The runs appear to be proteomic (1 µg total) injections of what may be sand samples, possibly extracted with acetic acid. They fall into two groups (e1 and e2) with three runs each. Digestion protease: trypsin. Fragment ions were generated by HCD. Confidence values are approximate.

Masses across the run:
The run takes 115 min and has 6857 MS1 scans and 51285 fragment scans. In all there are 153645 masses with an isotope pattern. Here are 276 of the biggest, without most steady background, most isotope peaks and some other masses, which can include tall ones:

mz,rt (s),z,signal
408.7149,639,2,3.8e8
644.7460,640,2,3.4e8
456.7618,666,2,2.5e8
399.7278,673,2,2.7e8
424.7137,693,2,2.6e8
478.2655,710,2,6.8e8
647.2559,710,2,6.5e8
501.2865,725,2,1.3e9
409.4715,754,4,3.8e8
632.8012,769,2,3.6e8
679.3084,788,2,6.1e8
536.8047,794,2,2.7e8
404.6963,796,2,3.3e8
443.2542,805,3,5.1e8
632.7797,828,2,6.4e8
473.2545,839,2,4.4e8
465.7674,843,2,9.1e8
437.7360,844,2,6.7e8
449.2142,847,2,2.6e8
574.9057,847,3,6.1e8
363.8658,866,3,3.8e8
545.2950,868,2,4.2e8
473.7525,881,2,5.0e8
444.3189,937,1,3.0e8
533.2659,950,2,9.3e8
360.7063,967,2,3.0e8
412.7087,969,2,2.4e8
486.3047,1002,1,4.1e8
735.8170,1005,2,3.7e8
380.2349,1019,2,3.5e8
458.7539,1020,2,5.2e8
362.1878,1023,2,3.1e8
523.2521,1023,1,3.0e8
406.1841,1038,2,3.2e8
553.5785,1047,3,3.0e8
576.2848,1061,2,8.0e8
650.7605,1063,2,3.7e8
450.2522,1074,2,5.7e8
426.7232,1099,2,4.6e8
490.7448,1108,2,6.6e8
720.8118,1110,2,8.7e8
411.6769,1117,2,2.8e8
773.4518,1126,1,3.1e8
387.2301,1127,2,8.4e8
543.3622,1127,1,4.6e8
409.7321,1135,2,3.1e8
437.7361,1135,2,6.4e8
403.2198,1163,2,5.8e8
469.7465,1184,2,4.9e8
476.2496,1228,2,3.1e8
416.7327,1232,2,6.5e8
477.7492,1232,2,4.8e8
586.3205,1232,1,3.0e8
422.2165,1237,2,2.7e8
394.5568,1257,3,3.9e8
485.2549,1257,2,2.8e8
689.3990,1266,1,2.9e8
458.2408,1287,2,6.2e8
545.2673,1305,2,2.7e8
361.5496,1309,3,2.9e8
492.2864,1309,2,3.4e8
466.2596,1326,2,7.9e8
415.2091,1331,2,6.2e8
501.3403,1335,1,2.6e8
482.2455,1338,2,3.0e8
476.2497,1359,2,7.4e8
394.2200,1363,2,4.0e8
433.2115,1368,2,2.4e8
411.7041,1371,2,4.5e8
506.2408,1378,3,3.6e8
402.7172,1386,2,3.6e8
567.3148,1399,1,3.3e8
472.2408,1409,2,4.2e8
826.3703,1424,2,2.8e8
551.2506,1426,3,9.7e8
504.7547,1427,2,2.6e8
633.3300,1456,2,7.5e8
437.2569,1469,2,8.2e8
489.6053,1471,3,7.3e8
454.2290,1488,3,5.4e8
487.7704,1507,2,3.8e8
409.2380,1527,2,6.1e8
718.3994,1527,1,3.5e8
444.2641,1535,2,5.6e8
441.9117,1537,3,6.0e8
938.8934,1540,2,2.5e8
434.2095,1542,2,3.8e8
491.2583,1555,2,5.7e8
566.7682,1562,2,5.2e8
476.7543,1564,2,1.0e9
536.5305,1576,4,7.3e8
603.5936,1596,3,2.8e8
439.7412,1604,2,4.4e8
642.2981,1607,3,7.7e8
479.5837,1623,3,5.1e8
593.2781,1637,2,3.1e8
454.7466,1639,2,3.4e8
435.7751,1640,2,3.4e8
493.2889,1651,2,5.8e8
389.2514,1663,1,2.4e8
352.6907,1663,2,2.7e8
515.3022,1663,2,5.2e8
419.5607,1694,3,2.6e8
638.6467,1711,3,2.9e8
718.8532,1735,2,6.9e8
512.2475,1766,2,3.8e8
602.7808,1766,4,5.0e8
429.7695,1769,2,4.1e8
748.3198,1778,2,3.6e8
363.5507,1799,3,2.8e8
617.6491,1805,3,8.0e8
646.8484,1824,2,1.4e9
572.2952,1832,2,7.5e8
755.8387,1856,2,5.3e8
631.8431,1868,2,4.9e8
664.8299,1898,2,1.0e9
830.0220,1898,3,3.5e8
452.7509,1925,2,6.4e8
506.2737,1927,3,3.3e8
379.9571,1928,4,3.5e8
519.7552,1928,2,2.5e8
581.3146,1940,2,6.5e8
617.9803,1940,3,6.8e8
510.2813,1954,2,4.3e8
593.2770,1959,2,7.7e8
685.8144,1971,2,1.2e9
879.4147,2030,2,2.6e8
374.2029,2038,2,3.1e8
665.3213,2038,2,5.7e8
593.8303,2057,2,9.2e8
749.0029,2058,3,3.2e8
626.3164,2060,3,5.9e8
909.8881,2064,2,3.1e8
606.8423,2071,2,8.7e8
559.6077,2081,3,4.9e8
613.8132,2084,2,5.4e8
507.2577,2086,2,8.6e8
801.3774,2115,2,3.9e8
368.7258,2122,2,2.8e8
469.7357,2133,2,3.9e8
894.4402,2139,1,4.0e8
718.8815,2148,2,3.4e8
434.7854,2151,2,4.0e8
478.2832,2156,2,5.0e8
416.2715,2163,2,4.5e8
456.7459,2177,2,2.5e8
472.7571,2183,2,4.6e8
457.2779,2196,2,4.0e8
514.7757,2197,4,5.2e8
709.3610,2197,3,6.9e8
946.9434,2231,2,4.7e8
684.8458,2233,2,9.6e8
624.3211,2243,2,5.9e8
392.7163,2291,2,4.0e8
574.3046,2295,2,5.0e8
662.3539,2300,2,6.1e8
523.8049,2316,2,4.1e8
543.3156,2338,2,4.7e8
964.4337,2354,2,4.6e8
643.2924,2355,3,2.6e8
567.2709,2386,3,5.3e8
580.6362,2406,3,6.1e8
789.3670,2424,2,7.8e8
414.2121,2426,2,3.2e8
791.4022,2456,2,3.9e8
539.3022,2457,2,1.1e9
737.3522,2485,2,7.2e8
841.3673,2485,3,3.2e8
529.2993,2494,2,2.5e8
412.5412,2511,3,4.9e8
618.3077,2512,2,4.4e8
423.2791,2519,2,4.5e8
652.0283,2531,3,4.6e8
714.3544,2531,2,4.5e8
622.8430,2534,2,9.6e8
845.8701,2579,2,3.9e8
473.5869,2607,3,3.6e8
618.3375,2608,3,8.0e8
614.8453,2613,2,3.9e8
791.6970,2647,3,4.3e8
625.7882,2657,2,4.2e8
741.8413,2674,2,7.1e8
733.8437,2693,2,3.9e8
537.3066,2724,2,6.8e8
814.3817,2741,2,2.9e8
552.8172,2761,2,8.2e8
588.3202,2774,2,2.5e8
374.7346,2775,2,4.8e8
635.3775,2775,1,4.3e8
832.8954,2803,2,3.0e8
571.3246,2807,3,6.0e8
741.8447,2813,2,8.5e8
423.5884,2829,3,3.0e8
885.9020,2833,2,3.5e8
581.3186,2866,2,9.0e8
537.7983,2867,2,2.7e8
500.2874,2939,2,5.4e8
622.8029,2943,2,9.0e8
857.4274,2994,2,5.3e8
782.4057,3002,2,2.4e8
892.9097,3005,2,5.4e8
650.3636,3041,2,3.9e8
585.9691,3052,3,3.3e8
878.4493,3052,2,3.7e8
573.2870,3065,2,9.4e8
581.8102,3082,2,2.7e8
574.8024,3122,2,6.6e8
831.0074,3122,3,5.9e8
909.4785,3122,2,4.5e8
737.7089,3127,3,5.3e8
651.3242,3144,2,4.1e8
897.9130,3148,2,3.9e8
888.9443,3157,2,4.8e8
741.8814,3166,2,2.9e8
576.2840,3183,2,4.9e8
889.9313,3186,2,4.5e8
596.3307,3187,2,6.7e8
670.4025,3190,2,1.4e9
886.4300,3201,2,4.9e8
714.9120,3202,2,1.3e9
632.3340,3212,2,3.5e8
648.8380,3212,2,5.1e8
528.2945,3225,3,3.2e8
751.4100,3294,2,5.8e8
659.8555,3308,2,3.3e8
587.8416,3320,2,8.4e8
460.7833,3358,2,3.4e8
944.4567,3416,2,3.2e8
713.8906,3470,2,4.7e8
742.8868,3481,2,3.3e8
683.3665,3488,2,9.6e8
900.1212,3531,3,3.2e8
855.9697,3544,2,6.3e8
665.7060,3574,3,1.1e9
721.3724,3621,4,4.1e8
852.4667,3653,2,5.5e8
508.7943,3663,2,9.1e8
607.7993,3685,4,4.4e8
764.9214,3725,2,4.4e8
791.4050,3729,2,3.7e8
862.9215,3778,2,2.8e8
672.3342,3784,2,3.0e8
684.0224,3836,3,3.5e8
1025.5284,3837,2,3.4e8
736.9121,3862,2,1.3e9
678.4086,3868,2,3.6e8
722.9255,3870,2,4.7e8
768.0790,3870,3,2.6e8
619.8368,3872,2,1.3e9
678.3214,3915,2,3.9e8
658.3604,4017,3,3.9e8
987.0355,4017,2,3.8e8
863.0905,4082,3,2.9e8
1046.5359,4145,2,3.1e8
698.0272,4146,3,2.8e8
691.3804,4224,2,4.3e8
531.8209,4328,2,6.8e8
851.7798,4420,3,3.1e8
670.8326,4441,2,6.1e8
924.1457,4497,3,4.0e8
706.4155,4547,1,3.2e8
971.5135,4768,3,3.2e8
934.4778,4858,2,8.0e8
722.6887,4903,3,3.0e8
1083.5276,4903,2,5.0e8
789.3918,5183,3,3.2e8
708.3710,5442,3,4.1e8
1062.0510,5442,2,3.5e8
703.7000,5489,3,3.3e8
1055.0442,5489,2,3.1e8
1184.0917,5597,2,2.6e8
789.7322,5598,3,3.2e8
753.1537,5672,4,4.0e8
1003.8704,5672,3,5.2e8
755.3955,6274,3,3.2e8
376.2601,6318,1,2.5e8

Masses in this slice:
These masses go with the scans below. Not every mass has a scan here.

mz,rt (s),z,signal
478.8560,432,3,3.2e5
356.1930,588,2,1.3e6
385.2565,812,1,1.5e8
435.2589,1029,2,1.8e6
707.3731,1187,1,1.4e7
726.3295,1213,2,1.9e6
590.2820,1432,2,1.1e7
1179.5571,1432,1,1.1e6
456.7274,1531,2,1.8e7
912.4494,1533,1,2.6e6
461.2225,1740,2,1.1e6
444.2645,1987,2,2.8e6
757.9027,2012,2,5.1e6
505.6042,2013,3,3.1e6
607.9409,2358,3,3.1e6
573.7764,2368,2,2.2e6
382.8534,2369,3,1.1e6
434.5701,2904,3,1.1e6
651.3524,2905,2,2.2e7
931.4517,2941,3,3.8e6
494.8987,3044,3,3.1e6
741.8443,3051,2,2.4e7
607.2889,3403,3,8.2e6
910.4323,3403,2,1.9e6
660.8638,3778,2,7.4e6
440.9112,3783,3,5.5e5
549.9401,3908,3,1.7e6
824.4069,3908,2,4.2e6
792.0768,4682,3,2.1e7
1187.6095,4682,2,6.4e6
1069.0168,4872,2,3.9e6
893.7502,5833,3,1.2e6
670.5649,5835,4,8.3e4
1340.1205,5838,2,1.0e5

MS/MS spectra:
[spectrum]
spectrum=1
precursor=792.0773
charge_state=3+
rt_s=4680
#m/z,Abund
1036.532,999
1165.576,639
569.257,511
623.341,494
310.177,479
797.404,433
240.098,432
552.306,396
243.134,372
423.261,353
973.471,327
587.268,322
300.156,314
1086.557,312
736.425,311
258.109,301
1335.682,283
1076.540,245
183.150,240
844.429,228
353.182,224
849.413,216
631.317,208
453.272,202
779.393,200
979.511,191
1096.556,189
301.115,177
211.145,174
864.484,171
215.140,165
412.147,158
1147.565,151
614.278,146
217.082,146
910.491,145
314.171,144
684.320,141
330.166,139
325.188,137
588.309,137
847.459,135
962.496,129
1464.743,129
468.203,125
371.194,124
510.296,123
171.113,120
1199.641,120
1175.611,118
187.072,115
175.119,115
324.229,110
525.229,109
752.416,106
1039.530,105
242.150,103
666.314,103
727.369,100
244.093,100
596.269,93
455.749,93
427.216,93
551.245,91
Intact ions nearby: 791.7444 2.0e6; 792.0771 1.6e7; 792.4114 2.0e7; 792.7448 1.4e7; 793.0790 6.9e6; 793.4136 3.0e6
Peak annotations: 310.18 is y(2), 423.26 is y(3), 552.31 is y(4), 623.34 is y(5), 736.43 is y(6), 864.48 is y(7), 979.51 is y(8), 1036.53 is y(9), 1165.58 is y(10), 1335.68 is y(12), 258.11 is b(2), 371.19 is b(3), 587.27 is b(5), 684.32 is b(6), 797.40 is b(7), 910.49 is b(8), 1039.53 is b(9), 1096.56 is b(10), 847.46 is y(7)-NH3, 1147.57 is y(10)-H2O, 631.32 is y(11)-NH3++, 240.10 is b(2)-H2O, 353.18 is b(3)-H2O, 569.26 is b(5)-H2O, 666.31 is b(6)-H2O, 779.39 is b(7)-H2O, 171.11 is int GL, 183.15 is int PI-CO, 187.07 is int EG, 211.15 is int PI, 215.14 is int LE-CO, 217.08 is int DT, 242.15 is int QI, 243.13 is int LE, 244.09 is int DQ, 300.16 is int LEG, 301.12 is int GDQ, 314.17 is int LAE, 324.23 is int PIL, 330.17 is int IDT, 453.27 is int PILE, 510.30 is int PILEG
Candidates, best first:
1. EQIDTPILEGLEGDQLAELYK (confidence 99%)

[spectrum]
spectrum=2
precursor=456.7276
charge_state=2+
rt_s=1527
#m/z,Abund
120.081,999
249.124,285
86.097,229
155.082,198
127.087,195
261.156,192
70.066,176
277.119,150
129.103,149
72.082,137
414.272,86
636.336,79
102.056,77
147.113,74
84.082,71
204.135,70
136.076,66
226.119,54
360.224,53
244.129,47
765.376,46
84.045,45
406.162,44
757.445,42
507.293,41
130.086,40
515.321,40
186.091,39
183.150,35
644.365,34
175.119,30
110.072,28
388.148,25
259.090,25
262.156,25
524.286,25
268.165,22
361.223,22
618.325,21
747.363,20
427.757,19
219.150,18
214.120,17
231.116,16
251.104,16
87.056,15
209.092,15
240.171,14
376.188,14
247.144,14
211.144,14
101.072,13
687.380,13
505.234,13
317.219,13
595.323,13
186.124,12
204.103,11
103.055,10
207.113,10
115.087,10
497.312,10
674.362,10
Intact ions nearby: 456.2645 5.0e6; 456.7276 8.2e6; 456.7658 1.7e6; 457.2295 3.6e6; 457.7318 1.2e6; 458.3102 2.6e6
Peak annotations: 147.11 is y(1), 261.16 is y(2), 360.22 is y(3), 507.29 is y(4), 636.34 is y(5), 765.38 is y(6), 277.12 is b(2), 406.16 is b(3), 129.10 is y(1)-H2O, 130.09 is y(1)-NH3, 244.13 is y(2)-NH3, 618.33 is y(5)-H2O, 747.36 is y(6)-H2O, 388.15 is b(3)-H2O, 249.12 is a(2), 186.12 is int VN-CO, 214.12 is int VN, 219.15 is int FV-CO, 247.14 is int FV, 376.19 is int EFV, 72.08 is imm. V, 84.05 is imm. E-H2O, 84.08 is imm. K-NH3, 87.06 is imm. N, 102.06 is imm. E, 120.08 is imm. F
Candidates, best first:
1. FEEFVNK (confidence 99%)
Further peaks fit a co-eluting peptide: GPLETPIGK (2+), giving 155.08 is b(2), 204.14 is y(2), 268.17 is b(3), 317.22 is y(3), 414.27 is y(4), 515.32 is y(5), 644.37 is y(6), 757.45 is y(7)

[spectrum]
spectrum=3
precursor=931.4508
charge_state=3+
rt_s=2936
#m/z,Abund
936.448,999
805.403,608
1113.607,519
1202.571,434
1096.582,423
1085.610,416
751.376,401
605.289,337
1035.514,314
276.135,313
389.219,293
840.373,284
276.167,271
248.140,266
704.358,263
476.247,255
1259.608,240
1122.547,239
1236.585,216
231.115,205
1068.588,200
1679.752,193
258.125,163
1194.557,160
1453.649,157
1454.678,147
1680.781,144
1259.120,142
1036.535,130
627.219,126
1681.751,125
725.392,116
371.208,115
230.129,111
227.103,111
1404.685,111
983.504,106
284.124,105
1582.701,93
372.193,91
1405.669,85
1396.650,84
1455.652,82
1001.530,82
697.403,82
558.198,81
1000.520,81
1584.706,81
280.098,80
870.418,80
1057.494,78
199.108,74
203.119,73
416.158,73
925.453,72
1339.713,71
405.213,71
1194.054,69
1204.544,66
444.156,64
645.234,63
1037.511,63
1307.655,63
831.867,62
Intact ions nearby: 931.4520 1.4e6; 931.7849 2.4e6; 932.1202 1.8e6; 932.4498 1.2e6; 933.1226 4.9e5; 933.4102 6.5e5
Peak annotations: 276.17 is y(2), 405.21 is y(3), 476.25 is y(4), 605.29 is y(5), 704.36 is y(6), 805.40 is y(7), 936.45 is y(8), 1035.51 is y(9), 1122.55 is y(10), 1236.59 is y(11), 1453.65 is y(13), 1582.70 is y(14), 1679.75 is y(15), 840.37 is y(15)++, 1202.57 is y(22)++, 1259.12 is y(23)++, 276.14 is b(2), 389.22 is b(3), 1000.52 is b(9), 1113.61 is b(10), 1339.71 is b(12), 1194.56 is b(22)++, 831.87 is y(15)-NH3++, 1194.05 is y(22)-NH3++, 258.13 is b(2)-H2O, 371.21 is b(3)-H2O, 372.19 is b(3)-NH3, 983.50 is b(9)-NH3, 1096.58 is b(10)-NH3, 870.42 is b(16)-H2O++, 248.14 is a(2), 1085.61 is a(10), 925.45 is p-H2O+++, 199.11 is int PE-CO, 227.10 is int PE, 231.12 is int VM, 284.12 is int PEG, 444.16 is int PEGC[Carbamidomethyl], 558.20 is int PEGC[Carbamidomethyl]N, 645.23 is int PEGC[Carbamidomethyl]NS, 1001.53 is b(9) isotope
Candidates, best first:
1. QFLPSRPSSIPEGC[Carbamidomethyl]NSVMTVEAETR (confidence 99%)

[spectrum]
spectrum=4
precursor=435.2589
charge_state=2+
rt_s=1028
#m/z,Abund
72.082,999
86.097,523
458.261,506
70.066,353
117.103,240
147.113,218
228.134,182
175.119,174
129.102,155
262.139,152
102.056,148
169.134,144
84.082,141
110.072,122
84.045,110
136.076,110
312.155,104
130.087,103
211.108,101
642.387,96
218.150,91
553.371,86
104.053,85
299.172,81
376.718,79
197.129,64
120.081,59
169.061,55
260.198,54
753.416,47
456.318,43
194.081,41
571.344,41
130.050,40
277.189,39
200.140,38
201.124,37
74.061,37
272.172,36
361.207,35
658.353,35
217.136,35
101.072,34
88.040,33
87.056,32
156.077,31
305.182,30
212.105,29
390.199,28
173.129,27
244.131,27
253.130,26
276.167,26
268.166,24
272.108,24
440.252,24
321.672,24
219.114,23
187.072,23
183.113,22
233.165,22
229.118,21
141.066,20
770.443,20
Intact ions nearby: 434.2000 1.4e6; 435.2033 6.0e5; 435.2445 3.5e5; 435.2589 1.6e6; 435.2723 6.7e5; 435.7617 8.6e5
Peak annotations: 147.11 is y(1), 262.14 is y(2), 361.21 is y(3), 458.26 is y(4), 571.34 is y(5), 642.39 is y(6), 770.44 is y(7), 228.13 is b(2), 299.17 is b(3), 129.10 is y(1)-H2O, 130.09 is y(1)-NH3, 244.13 is y(2)-H2O, 440.25 is y(4)-H2O, 753.42 is y(7)-NH3, 376.72 is y(7)-H2O++, 211.11 is b(2)-NH3, 200.14 is a(2), 169.13 is int PV-CO, 197.13 is int PV, 312.16 is int PVD, 70.07 is imm. P, 72.08 is imm. V, 84.05 is imm. Q-NH3, 84.08 is imm. K-NH3, 86.10 is imm. L/I, 88.04 is imm. D, 101.07 is imm. Q
Candidates, best first:
1. VQAIPVDK (confidence 99%)

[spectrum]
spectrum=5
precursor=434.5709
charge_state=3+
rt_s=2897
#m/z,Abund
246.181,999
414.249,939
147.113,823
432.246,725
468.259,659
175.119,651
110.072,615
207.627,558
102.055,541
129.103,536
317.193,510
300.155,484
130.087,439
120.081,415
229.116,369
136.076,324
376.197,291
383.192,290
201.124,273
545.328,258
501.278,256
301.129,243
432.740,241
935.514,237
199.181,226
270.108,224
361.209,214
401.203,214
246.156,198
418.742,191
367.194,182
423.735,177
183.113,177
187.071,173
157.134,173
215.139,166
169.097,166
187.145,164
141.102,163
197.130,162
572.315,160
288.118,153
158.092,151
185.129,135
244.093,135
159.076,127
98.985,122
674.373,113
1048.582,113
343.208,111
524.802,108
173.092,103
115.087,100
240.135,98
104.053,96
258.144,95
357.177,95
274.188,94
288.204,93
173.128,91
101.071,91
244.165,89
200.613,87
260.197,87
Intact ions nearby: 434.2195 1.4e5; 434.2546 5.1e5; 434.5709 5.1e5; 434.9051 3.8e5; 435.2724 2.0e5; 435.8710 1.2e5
Peak annotations: 147.11 is y(1), 246.18 is y(2), 361.21 is y(3), 432.25 is y(4), 545.33 is y(5), 674.37 is y(6), 229.12 is b(2), 300.16 is b(3), 401.20 is b(4), 129.10 is y(1)-H2O, 130.09 is y(1)-NH3, 383.19 is b(4)-H2O, 201.12 is a(2), 270.11 is int DAT-H2O, 288.12 is int DAT, 357.18 is int LNE, 102.06 is imm. E
Candidates, best first:
1. LDATLNELADVK (confidence 99%)

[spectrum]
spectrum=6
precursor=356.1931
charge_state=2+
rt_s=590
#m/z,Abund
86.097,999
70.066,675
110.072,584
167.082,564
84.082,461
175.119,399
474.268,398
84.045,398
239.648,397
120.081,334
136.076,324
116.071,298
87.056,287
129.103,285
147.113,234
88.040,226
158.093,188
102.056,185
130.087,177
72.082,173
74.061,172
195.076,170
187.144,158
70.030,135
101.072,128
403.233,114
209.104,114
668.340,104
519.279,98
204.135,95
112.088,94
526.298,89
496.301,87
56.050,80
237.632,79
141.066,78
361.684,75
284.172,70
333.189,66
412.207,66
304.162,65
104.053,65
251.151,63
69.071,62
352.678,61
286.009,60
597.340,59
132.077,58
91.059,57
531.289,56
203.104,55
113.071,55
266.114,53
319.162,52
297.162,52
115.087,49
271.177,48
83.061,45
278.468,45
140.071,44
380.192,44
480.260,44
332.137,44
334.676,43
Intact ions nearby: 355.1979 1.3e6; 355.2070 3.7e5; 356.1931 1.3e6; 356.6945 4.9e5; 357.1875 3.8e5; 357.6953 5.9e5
Peak annotations: 147.11 is y(1), 204.14 is y(2), 403.23 is y(4), 597.34 is y(6), 380.19 is b(4), 129.10 is y(1)-H2O, 130.09 is y(1)-NH3, 195.08 is b(2)-NH3, 87.06 is a(1), 70.07 is imm. P, 84.05 is imm. Q-NH3, 84.08 is imm. K-NH3, 101.07 is imm. Q
Candidates, best first:
1. NPPAQGK (confidence 98%)

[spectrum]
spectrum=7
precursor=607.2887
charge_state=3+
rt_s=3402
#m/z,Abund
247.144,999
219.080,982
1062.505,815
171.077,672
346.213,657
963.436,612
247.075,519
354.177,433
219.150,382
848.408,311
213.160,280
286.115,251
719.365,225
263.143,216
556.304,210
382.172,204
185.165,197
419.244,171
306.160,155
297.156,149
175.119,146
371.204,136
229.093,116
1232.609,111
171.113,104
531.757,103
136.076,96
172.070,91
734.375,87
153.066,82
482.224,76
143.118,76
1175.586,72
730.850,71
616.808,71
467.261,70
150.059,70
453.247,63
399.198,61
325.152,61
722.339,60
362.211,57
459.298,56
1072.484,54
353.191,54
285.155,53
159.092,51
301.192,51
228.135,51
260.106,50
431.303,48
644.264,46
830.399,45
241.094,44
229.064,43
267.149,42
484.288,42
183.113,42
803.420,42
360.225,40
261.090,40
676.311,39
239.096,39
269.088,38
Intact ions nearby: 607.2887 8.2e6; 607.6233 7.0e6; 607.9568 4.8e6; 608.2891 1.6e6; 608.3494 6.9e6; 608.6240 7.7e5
Peak annotations: 175.12 is y(1), 306.16 is y(2), 419.24 is y(3), 556.30 is y(4), 719.37 is y(5), 848.41 is y(6), 963.44 is y(7), 482.22 is y(7)++, 1062.51 is y(8), 531.76 is y(8)++, 1175.59 is y(9), 1232.61 is y(10), 616.81 is y(10)++, 730.85 is y(13)++, 247.08 is b(2), 830.40 is y(6)-H2O, 722.34 is y(13)-NH3++, 229.06 is b(2)-H2O, 219.08 is a(2), 143.12 is int LG-CO, 171.11 is int LG, 172.07 is int GN, 185.17 is int IV-CO, 213.16 is int IV, 228.14 is int LGG, 229.09 is int GGN, 285.16 is int NGI, 286.12 is int GGNG, 136.08 is imm. Y
Candidates, best first:
1. DMLGGNGIVDEYHIMR (confidence 99%)

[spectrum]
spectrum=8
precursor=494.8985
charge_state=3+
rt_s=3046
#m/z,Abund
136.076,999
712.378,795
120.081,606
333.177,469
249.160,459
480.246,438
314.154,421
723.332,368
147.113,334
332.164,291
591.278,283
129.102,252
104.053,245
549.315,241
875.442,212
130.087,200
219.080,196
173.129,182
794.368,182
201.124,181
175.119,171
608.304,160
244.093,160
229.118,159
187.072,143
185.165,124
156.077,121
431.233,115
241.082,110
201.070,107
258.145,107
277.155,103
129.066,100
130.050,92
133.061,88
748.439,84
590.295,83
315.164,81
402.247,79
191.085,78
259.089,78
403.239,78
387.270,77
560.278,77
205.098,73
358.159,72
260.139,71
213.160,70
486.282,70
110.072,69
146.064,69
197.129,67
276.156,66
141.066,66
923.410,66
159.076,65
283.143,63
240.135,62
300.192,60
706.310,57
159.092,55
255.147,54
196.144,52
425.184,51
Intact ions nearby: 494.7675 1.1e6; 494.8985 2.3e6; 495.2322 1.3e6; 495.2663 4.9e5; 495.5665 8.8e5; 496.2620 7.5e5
Peak annotations: 147.11 is y(1), 276.16 is y(2), 333.18 is y(3), 480.25 is y(4), 608.30 is y(5), 723.33 is y(6), 794.37 is y(7), 923.41 is y(8), 219.08 is b(2), 332.16 is b(3), 431.23 is b(4), 560.28 is b(5), 129.10 is y(1)-H2O, 130.09 is y(1)-NH3, 258.15 is y(2)-H2O, 315.16 is y(3)-H2O, 590.30 is y(5)-H2O, 591.28 is y(5)-NH3, 706.31 is y(6)-NH3, 201.07 is b(2)-H2O, 314.15 is b(3)-H2O, 191.09 is a(2), 403.24 is a(4), 159.08 is int AD-CO, 173.13 is int SI-CO, 185.17 is int IV-CO, 187.07 is int AD, 201.12 is int SI, 205.10 is int FG, 213.16 is int IV, 229.12 is int VE, 244.09 is int DQ, 300.19 is int SIV, 358.16 is int VEE, 104.05 is imm. M, 120.08 is imm. F
Candidates, best first:
1. MSIVEEADQFGEK (confidence 99%)

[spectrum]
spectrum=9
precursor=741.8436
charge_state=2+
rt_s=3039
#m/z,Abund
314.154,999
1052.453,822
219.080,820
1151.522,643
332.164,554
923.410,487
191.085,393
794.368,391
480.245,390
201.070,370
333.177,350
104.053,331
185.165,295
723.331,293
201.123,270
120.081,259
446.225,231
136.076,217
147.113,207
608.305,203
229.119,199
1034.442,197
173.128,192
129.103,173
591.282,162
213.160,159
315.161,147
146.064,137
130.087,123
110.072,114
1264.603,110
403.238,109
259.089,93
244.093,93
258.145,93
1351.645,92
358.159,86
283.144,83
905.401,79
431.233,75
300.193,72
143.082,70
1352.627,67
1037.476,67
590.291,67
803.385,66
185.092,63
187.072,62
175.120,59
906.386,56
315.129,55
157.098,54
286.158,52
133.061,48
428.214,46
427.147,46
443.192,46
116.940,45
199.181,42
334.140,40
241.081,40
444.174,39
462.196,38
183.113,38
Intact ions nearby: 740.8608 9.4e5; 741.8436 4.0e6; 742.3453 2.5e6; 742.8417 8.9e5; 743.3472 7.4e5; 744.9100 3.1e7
The same neutral mass as scan 8, at another charge and at about the same time. The peaks in common include scan 8's b(4), y(1), y(3), y(4), y(5), y(6), y(7) and y(8).
Peak annotations: 147.11 is y(1), 333.18 is y(3), 480.25 is y(4), 608.31 is y(5), 723.33 is y(6), 794.37 is y(7), 923.41 is y(8), 1052.45 is y(9), 1151.52 is y(10), 1264.60 is y(11), 1351.65 is y(12), 219.08 is b(2), 332.16 is b(3), 431.23 is b(4), 129.10 is y(1)-H2O, 130.09 is y(1)-NH3, 258.15 is y(2)-H2O, 590.29 is y(5)-H2O, 591.28 is y(5)-NH3, 905.40 is y(8)-H2O, 906.39 is y(8)-NH3, 1034.44 is y(9)-H2O, 201.07 is b(2)-H2O, 314.15 is b(3)-H2O, 191.09 is a(2), 403.24 is a(4), 173.13 is int SI-CO, 183.11 is int SI-H2O, 185.17 is int IV-CO, 187.07 is int AD, 201.12 is int SI, 213.16 is int IV, 229.12 is int VE, 244.09 is int DQ, 300.19 is int SIV, 315.13 is int ADQ, 334.14 is int FGE, 358.16 is int VEE, 444.17 is int EADQ, 462.20 is int ADQF, 104.05 is imm. M, 120.08 is imm. F
Candidates, best first:
1. MSIVEEADQFGEK (confidence 99%)

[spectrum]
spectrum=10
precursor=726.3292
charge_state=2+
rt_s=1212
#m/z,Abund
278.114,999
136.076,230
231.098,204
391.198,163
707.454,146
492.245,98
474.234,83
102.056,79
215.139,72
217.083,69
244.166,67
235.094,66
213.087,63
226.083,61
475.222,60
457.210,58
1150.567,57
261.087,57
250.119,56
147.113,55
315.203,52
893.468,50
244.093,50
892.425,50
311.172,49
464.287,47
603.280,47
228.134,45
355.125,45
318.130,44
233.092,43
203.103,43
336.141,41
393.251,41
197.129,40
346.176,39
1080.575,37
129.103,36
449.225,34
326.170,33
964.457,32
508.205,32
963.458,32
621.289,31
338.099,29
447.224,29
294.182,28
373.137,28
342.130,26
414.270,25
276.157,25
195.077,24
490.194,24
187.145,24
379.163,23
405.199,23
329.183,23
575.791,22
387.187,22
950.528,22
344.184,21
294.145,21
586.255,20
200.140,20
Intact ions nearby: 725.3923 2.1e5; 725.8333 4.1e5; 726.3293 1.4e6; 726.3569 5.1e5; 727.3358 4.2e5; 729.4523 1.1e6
Peak annotations: none made
Candidates, best first: no peptide assigned

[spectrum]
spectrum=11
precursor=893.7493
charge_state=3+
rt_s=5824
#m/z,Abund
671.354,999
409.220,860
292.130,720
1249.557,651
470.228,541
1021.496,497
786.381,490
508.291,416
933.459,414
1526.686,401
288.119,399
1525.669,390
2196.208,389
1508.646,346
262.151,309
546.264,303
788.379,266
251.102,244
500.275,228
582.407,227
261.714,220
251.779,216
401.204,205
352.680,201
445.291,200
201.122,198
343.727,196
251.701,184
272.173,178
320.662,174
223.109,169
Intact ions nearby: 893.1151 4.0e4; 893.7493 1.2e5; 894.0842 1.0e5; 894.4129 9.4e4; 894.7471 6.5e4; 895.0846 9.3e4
Peak annotations: 262.15 is y(2), 409.22 is y(3), 508.29 is y(4), 671.35 is y(5), 786.38 is y(6), 933.46 is y(7), 1249.56 is y(10), 1525.67 is y(12), 251.10 is b(2), 1508.65 is y(12)-NH3, 223.11 is a(2), 288.12 is int TDA, 292.13 is int YQ, 401.20 is int ITDA
Candidates, best first:
1. YSITDALVYQFEDNSFDYVFSR (confidence 90%)

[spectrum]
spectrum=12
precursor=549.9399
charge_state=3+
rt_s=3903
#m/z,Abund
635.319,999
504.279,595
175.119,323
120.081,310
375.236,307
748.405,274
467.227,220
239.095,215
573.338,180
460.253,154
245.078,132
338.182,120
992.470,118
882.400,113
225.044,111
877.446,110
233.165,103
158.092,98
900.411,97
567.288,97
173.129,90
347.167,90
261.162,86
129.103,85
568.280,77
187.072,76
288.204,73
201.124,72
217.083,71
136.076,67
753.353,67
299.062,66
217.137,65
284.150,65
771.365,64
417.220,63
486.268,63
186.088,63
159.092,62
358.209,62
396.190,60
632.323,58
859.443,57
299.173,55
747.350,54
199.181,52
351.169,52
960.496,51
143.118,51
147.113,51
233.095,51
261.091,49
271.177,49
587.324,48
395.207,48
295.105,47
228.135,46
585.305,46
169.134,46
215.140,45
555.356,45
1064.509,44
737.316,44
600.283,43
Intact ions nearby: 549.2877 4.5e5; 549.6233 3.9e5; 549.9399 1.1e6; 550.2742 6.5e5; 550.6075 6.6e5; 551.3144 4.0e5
Peak annotations: 175.12 is y(1), 288.20 is y(2), 375.24 is y(3), 504.28 is y(4), 635.32 is y(5), 748.41 is y(6), 877.45 is y(7), 992.47 is y(8), 186.09 is b(2), 299.17 is b(3), 585.31 is b(6), 771.37 is b(8), 900.41 is b(9), 358.21 is y(3)-NH3, 486.27 is y(4)-H2O, 859.44 is y(7)-H2O, 395.21 is b(4)-H2O, 396.19 is b(4)-NH3, 467.23 is b(5)-NH3, 567.29 is b(6)-H2O, 753.35 is b(8)-H2O, 882.40 is b(9)-H2O, 158.09 is a(2), 271.18 is a(3), 173.13 is int SI-CO, 187.07 is int AD, 201.12 is int SI, 217.08 is int ES, 228.14 is int LN, 233.10 is int ME-CO, 245.08 is int DE, 261.09 is int ME
Candidates, best first:
1. QGLNATADEIMESIR (confidence 99%)

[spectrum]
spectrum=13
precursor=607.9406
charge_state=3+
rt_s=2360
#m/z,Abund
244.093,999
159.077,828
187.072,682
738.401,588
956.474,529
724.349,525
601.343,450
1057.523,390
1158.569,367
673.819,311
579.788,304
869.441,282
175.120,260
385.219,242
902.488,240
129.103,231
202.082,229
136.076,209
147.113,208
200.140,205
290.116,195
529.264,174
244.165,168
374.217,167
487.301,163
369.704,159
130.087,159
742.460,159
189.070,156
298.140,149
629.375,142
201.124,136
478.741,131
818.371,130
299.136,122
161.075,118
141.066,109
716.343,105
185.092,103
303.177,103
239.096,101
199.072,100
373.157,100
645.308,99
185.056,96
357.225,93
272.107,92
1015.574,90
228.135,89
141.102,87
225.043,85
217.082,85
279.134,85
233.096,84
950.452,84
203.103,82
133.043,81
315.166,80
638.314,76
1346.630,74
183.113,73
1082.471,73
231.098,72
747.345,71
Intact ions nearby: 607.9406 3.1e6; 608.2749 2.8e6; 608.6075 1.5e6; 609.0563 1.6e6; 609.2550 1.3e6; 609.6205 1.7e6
Peak annotations: 175.12 is y(1), 303.18 is y(2), 374.22 is y(3), 487.30 is y(4), 601.34 is y(5), 738.40 is y(6), 369.70 is y(6)++, 869.44 is y(7), 956.47 is y(8), 478.74 is y(8)++, 1057.52 is y(9), 529.26 is y(9)++, 1158.57 is y(10), 579.79 is y(10)++, 645.31 is y(11)++, 1346.63 is y(12), 673.82 is y(12)++, 724.35 is y(13)++, 818.37 is y(15)++, 187.07 is b(2), 244.09 is b(3), 159.08 is a(2), 161.08 is int GM-CO, 185.09 is int TT-H2O, 189.07 is int GM, 200.14 is int NL-CO, 203.10 is int TT, 228.14 is int NL, 233.10 is int MT, 272.11 is int GMT-H2O, 290.12 is int GMT
Candidates, best first:
1. DAGMTGMTTSMHNLAQR (confidence 99%)

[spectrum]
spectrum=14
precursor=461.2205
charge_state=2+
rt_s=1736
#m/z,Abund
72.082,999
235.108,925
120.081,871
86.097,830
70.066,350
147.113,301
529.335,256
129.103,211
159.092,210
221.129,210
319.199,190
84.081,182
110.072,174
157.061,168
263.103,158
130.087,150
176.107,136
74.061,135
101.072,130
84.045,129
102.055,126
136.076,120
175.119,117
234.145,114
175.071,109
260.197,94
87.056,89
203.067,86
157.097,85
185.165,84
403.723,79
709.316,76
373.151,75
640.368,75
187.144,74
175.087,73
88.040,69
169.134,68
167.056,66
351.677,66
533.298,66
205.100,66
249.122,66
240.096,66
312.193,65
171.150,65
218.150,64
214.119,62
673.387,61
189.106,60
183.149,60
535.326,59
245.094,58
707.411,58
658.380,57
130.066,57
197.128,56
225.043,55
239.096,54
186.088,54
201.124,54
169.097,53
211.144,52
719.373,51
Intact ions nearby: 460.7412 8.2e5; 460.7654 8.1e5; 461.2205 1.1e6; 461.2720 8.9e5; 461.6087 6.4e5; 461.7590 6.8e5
Peak annotations: 147.11 is y(1), 234.15 is y(2), 533.30 is y(5), 719.37 is y(6), 203.07 is b(2), 129.10 is y(1)-H2O, 130.09 is y(1)-NH3, 201.12 is y(4)-NH3++, 351.68 is y(6)-NH3++, 175.07 is a(2), 373.15 is int WDA, 84.08 is imm. K-NH3, 86.10 is imm. L/I, 88.04 is imm. D, 159.09 is imm. W
Candidates, best first:
1. SDWDAISK (confidence 95%)

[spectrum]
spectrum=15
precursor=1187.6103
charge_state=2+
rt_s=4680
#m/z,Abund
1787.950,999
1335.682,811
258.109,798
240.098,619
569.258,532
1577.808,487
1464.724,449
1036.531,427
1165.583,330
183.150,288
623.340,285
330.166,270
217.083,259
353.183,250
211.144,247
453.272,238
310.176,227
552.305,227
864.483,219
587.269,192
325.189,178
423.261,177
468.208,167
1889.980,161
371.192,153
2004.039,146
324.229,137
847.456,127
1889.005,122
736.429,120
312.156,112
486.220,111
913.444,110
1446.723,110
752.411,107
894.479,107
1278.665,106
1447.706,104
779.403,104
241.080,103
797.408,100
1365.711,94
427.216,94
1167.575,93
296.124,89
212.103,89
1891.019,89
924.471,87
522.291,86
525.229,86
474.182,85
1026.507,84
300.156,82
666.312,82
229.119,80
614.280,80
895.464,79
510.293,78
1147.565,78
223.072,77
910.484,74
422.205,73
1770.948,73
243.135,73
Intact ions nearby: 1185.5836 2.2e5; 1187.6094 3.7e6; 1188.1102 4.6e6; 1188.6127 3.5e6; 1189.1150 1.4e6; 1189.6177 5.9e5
Same neutral mass as scan 1, in a different charge state and at about the same time. Recurring here: that scan's y(3), y(4), y(5), y(6), y(7), y(9), y(10) and y(12).
Peak annotations: 310.18 is y(2), 423.26 is y(3), 552.31 is y(4), 623.34 is y(5), 736.43 is y(6), 864.48 is y(7), 1036.53 is y(9), 1165.58 is y(10), 1278.67 is y(11), 1335.68 is y(12), 1464.72 is y(13), 1577.81 is y(14), 1787.95 is y(16), 894.48 is y(16)++, 1889.01 is y(17), 2004.04 is y(18), 258.11 is b(2), 371.19 is b(3), 486.22 is b(4), 587.27 is b(5), 797.41 is b(7), 910.48 is b(8), 847.46 is y(7)-NH3, 1147.57 is y(10)-H2O, 1446.72 is y(13)-H2O, 1447.71 is y(13)-NH3, 240.10 is b(2)-H2O, 241.08 is b(2)-NH3, 353.18 is b(3)-H2O, 468.21 is b(4)-H2O, 569.26 is b(5)-H2O, 666.31 is b(6)-H2O, 779.40 is b(7)-H2O, 183.15 is int PI-CO, 211.14 is int PI, 217.08 is int DT, 229.12 is int ID, 243.14 is int LE, 300.16 is int LEG, 312.16 is int IDT-H2O, 324.23 is int PIL, 330.17 is int IDT, 453.27 is int PILE, 510.29 is int PILEG
Candidates, best first:
1. EQIDTPILEGLEGDQLAELYK (confidence 99%)

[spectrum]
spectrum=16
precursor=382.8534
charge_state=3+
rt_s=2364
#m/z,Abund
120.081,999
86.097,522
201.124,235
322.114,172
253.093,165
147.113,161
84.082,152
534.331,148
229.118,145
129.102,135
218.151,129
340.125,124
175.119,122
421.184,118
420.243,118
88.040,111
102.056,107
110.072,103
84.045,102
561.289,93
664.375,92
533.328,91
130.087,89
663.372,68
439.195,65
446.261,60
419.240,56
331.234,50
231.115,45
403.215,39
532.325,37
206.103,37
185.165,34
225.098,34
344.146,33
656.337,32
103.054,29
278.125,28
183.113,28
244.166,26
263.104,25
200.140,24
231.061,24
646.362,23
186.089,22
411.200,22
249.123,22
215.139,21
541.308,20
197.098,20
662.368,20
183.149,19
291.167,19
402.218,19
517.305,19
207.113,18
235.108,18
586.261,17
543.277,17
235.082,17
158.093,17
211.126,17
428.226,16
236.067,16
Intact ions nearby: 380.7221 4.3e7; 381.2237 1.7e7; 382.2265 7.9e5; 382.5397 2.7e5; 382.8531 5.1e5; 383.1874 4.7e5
Peak annotations: 147.11 is y(1), 218.15 is y(2), 331.23 is y(3), 446.26 is y(4), 561.29 is y(5), 253.09 is b(2), 340.13 is b(3), 439.20 is b(4), 586.26 is b(5), 129.10 is y(1)-H2O, 130.09 is y(1)-NH3, 200.14 is y(2)-H2O, 201.12 is y(2)-NH3, 543.28 is y(5)-H2O, 235.08 is b(2)-H2O, 322.11 is b(3)-H2O, 421.18 is b(4)-H2O, 88.04 is a(1), 225.10 is a(2), 411.20 is a(4), 229.12 is int DL, 231.06 is int DD, 235.11 is int FD-CO, 263.10 is int FD, 344.15 is int DDL, 84.08 is imm. K-NH3, 86.10 is imm. L/I, 110.07 is imm. H, 120.08 is imm. F
Candidates, best first:
1. DHSVFDDLAK (confidence 99%)

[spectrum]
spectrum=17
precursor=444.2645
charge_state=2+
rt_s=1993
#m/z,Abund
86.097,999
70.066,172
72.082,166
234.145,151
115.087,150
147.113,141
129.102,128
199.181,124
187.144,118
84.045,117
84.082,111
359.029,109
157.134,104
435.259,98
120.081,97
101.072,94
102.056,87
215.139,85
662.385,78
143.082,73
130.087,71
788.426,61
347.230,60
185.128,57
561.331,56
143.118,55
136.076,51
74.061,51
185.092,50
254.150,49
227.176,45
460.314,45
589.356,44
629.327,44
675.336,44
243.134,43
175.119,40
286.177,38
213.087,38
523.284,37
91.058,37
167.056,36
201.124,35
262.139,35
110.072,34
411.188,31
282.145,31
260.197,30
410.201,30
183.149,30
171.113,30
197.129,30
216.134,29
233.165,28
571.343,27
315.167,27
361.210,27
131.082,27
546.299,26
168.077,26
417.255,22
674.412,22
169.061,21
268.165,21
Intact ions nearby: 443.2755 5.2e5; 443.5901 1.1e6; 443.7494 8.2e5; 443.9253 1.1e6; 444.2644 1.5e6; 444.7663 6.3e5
Peak annotations: 147.11 is y(1), 234.15 is y(2), 347.23 is y(3), 460.31 is y(4), 589.36 is y(5), 129.10 is y(1)-H2O, 130.09 is y(1)-NH3, 216.13 is y(2)-H2O, 571.34 is y(5)-H2O, 286.18 is y(5)-H2O++, 168.08 is b(2)-H2O, 169.06 is b(2)-NH3, 282.15 is b(3)-NH3, 410.20 is b(4)-H2O, 411.19 is b(4)-NH3, 523.28 is b(5)-H2O, 101.07 is a(1), 435.26 is p-H2O++, 143.12 is int GI-CO, 171.11 is int GI, 199.18 is int LL-CO, 201.12 is int LS, 215.14 is int IE-CO, 227.18 is int LL, 243.13 is int IE, 84.05 is imm. E-H2O, 84.08 is imm. K-NH3, 86.10 is imm. L/I, 102.06 is imm. E
Candidates, best first:
1. QGIELLSK (confidence 99%)

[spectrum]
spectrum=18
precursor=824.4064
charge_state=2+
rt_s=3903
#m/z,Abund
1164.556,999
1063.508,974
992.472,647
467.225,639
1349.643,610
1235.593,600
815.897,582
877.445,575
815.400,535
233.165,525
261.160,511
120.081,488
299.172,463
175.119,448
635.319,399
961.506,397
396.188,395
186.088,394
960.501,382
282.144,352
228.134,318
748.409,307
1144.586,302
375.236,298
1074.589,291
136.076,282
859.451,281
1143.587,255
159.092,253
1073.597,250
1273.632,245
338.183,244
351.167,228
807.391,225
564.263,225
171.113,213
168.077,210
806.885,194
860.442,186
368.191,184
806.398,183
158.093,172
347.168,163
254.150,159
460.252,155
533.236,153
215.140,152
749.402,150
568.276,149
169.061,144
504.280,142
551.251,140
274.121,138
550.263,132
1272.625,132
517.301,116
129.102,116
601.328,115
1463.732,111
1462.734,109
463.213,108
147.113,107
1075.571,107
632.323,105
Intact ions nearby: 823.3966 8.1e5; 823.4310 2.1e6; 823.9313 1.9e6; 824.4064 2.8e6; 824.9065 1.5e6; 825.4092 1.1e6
Same neutral mass as scan 12, at another charge and at about the same time. Shared peaks include that scan's b(3), y(1), y(3), y(4), y(5), y(6), y(7) and y(8).
Peak annotations: 175.12 is y(1), 375.24 is y(3), 504.28 is y(4), 635.32 is y(5), 748.41 is y(6), 877.45 is y(7), 992.47 is y(8), 1063.51 is y(9), 1164.56 is y(10), 1235.59 is y(11), 1349.64 is y(12), 1462.73 is y(13), 186.09 is b(2), 299.17 is b(3), 168.08 is b(2)-H2O, 169.06 is b(2)-NH3, 282.14 is b(3)-NH3, 396.19 is b(4)-NH3, 467.23 is b(5)-NH3, 568.28 is b(6)-NH3, 158.09 is a(2), 815.40 is p-H2O++, 815.90 is p-NH3++, 228.13 is int LN, 1463.73 is y(13) isotope
Candidates, best first:
1. QGLNATADEIMESIR (confidence 99%)
Further peaks fit a co-eluting peptide: IGESWITNLDELQK (2+), giving 147.11 is y(1), 171.11 is b(2), 517.30 is y(4), 632.32 is y(5), 859.45 is y(7), 960.50 is y(8)

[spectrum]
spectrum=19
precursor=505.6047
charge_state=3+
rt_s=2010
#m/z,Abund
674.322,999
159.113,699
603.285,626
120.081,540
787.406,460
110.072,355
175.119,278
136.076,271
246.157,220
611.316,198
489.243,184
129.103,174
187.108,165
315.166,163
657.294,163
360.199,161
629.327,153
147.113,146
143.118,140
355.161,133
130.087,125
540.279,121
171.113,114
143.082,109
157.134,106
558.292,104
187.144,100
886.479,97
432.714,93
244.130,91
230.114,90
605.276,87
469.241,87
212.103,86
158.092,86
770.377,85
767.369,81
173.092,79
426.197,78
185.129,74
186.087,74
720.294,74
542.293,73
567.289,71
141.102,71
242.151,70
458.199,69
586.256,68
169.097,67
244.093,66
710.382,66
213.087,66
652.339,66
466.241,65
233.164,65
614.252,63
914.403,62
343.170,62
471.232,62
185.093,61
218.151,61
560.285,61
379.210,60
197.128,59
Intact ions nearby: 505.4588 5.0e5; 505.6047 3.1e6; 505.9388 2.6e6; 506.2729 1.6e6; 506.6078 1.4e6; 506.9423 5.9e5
Peak annotations: 175.12 is y(1), 246.16 is y(2), 360.20 is y(3), 489.24 is y(4), 603.29 is y(5), 674.32 is y(6), 787.41 is y(7), 886.48 is y(8), 187.11 is b(2), 315.17 is b(3), 558.29 is b(6), 629.33 is b(7), 158.09 is y(1)-NH3, 343.17 is y(3)-NH3, 471.23 is y(4)-H2O, 586.26 is y(5)-NH3, 657.29 is y(6)-NH3, 770.38 is y(7)-NH3, 169.10 is b(2)-H2O, 469.24 is b(5)-H2O, 540.28 is b(6)-H2O, 611.32 is b(7)-H2O, 710.38 is b(8)-H2O, 159.11 is a(2), 143.08 is int AA, 143.12 is int AV-CO, 157.13 is int IA-CO, 171.11 is int AV, 173.09 is int TA, 185.13 is int IA, 186.09 is int AN, 212.10 is int QT-H2O, 230.11 is int QT, 242.15 is int AAV, 244.09 is int NE, 244.13 is int TAA
Candidates, best first:
1. SVQTAAAVIANENAR (confidence 99%)

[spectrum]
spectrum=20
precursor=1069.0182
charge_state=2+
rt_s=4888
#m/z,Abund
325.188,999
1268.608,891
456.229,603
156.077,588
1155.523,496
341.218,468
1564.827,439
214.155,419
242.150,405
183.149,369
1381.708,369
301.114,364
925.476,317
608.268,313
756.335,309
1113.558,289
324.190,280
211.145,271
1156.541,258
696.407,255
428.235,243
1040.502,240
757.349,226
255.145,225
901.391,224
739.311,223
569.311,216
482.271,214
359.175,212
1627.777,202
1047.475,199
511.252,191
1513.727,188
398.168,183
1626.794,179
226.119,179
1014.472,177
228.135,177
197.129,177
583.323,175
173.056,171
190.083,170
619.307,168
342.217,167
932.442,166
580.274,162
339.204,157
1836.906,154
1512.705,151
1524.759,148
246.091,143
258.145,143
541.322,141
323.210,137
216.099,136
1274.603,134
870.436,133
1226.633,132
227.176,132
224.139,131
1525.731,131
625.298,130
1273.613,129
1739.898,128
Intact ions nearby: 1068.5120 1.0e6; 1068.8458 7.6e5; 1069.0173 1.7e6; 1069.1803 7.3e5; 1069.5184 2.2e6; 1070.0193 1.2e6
Peak annotations: 156.08 is y(1), 255.15 is y(2), 482.27 is y(4), 583.32 is y(5), 696.41 is y(6), 925.48 is y(9), 1040.50 is y(10), 1155.52 is y(11), 1268.61 is y(12), 1381.71 is y(13), 1626.79 is y(15), 870.44 is y(16)++, 1836.91 is y(17), 173.06 is b(2), 301.11 is b(3), 398.17 is b(4), 511.25 is b(5), 625.30 is b(6), 756.34 is b(7), 608.27 is b(6)-NH3, 739.31 is b(7)-NH3, 325.19 is int PLN, 339.20 is int QPL, 359.18 is int LNM, 456.23 is int PLNM, 569.31 is int PLNMI
Candidates, best first:
1. DGQPLNMILDDGGDLTNLVH (confidence 99%)

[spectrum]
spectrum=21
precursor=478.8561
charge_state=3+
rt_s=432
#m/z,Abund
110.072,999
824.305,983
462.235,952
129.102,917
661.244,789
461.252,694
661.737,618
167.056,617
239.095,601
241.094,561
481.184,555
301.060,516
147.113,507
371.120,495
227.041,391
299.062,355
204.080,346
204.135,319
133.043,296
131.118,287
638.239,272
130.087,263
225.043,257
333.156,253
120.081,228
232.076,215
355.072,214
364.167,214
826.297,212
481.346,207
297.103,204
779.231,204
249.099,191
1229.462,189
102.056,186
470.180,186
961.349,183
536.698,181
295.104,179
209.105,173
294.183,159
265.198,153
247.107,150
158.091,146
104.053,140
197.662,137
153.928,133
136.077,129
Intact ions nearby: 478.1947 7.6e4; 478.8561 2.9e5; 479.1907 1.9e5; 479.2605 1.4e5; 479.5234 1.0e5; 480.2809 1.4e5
Peak annotations: 147.11 is y(1), 204.14 is y(2), 364.17 is y(3), 638.24 is y(5), 824.31 is y(7), 961.35 is y(8), 481.18 is y(8)++, 661.24 is y(11)++, 129.10 is y(1)-H2O, 130.09 is y(1)-NH3, 536.70 is y(9)-H2O++, 470.18 is b(8)-H2O++, 102.06 is imm. E, 110.07 is imm. H, 133.04 is imm. C(cam)
Candidates, best first:
1. IC[Carbamidomethyl]AEHGEC[Carbamidomethyl]NC[Carbamidomethyl]GK (confidence 99%)

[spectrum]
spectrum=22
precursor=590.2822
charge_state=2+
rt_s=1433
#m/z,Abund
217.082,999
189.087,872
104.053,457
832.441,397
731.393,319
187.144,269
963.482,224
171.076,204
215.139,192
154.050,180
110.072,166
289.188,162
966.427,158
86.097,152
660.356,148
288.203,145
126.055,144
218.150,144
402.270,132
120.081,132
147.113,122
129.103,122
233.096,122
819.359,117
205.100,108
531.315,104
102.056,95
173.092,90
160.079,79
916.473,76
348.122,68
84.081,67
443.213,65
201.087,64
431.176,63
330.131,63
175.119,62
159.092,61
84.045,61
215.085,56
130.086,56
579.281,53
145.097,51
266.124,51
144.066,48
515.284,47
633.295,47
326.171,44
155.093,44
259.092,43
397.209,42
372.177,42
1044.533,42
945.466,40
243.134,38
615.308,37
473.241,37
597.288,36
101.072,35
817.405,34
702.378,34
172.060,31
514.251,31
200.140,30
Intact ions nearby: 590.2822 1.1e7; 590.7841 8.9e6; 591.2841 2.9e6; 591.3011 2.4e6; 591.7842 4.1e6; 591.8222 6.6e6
Peak annotations: 147.11 is y(1), 218.15 is y(2), 289.19 is y(3), 402.27 is y(4), 531.32 is y(5), 660.36 is y(6), 731.39 is y(7), 832.44 is y(8), 963.48 is y(9), 217.08 is b(2), 348.12 is b(3), 129.10 is y(1)-H2O, 130.09 is y(1)-NH3, 200.14 is y(2)-H2O, 945.47 is y(9)-H2O, 473.24 is y(9)-H2O++, 189.09 is a(2), 145.10 is int TA-CO, 173.09 is int TA, 201.09 is int AE, 205.10 is int MT-CO, 215.09 is int MT-H2O, 215.14 is int EL-CO, 233.10 is int MT, 243.13 is int EL, 259.09 is int EE, 330.13 is int AEE, 372.18 is int EEL, 431.18 is int TAEE, 443.21 is int AEEL, 84.05 is imm. E-H2O, 84.08 is imm. K-NH3, 86.10 is imm. L/I, 102.06 is imm. E, 104.05 is imm. M
Candidates, best first:
1. SEMTAEELAAK (confidence 99%)

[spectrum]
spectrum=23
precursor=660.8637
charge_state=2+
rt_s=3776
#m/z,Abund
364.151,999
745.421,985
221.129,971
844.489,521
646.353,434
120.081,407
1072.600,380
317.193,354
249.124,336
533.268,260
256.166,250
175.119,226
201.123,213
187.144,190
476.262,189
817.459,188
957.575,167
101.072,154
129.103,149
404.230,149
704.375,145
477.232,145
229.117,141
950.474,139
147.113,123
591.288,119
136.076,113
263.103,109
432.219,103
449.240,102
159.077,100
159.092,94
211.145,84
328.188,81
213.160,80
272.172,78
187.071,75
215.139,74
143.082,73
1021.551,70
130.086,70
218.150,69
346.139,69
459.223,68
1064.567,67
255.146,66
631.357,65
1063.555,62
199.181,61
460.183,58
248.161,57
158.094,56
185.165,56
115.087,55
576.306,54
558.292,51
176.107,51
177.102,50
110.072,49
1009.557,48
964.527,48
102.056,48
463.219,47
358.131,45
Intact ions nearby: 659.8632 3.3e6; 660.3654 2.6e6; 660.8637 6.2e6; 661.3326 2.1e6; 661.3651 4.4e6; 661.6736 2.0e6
Peak annotations: 175.12 is y(1), 317.19 is y(3), 432.22 is y(4), 533.27 is y(5), 646.35 is y(6), 745.42 is y(7), 844.49 is y(8), 957.58 is y(9), 1072.60 is y(10), 249.12 is b(2), 364.15 is b(3), 477.23 is b(4), 576.31 is b(5), 158.09 is y(1)-NH3, 346.14 is b(3)-H2O, 459.22 is b(4)-H2O, 558.29 is b(5)-H2O, 221.13 is a(2), 449.24 is a(4), 115.09 is int AA-CO, 143.08 is int AA, 159.08 is int DA-CO, 185.17 is int LV-CO, 187.07 is int DA, 187.14 is int LT-CO, 201.12 is int DL-CO, 213.16 is int LV, 215.14 is int LT, 229.12 is int DL, 263.10 is int FD, 328.19 is int DLV, 120.08 is imm. F
Candidates, best first:
1. TFDLVVLTDAAR (confidence 99%)

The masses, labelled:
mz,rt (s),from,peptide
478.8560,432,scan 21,IC[Carbamidomethyl]AEHGEC[Carbamidomethyl]NC[Carbamidomethyl]GK
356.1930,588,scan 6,NPPAQGK
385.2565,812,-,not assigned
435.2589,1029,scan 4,VQAIPVDK
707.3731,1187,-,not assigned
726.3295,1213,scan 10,not assigned
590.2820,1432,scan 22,SEMTAEELAAK
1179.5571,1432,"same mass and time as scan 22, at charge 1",SEMTAEELAAK
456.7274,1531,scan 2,FEEFVNK
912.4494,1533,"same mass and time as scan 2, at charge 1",FEEFVNK
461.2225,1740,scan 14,SDWDAISK
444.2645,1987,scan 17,QGIELLSK
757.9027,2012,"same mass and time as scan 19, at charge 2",SVQTAAAVIANENAR
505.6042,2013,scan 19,SVQTAAAVIANENAR
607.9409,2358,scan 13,DAGMTGMTTSMHNLAQR
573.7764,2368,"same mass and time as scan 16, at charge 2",DHSVFDDLAK
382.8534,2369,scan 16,DHSVFDDLAK
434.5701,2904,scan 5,LDATLNELADVK
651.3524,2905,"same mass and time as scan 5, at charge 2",LDATLNELADVK
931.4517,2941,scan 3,QFLPSRPSSIPEGC[Carbamidomethyl]NSVMTVEAETR
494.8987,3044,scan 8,MSIVEEADQFGEK
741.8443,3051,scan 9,MSIVEEADQFGEK
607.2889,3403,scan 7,DMLGGNGIVDEYHIMR
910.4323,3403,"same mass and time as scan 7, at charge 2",DMLGGNGIVDEYHIMR
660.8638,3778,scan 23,TFDLVVLTDAAR
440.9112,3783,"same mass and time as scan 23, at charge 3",TFDLVVLTDAAR
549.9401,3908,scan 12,QGLNATADEIMESIR
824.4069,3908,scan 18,QGLNATADEIMESIR
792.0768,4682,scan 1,EQIDTPILEGLEGDQLAELYK
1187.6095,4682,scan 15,EQIDTPILEGLEGDQLAELYK
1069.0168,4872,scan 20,DGQPLNMILDDGGDLTNLVH
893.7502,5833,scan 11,YSITDALVYQFEDNSFDYVFSR
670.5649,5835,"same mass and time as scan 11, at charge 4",YSITDALVYQFEDNSFDYVFSR
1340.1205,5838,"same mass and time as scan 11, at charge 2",YSITDALVYQFEDNSFDYVFSR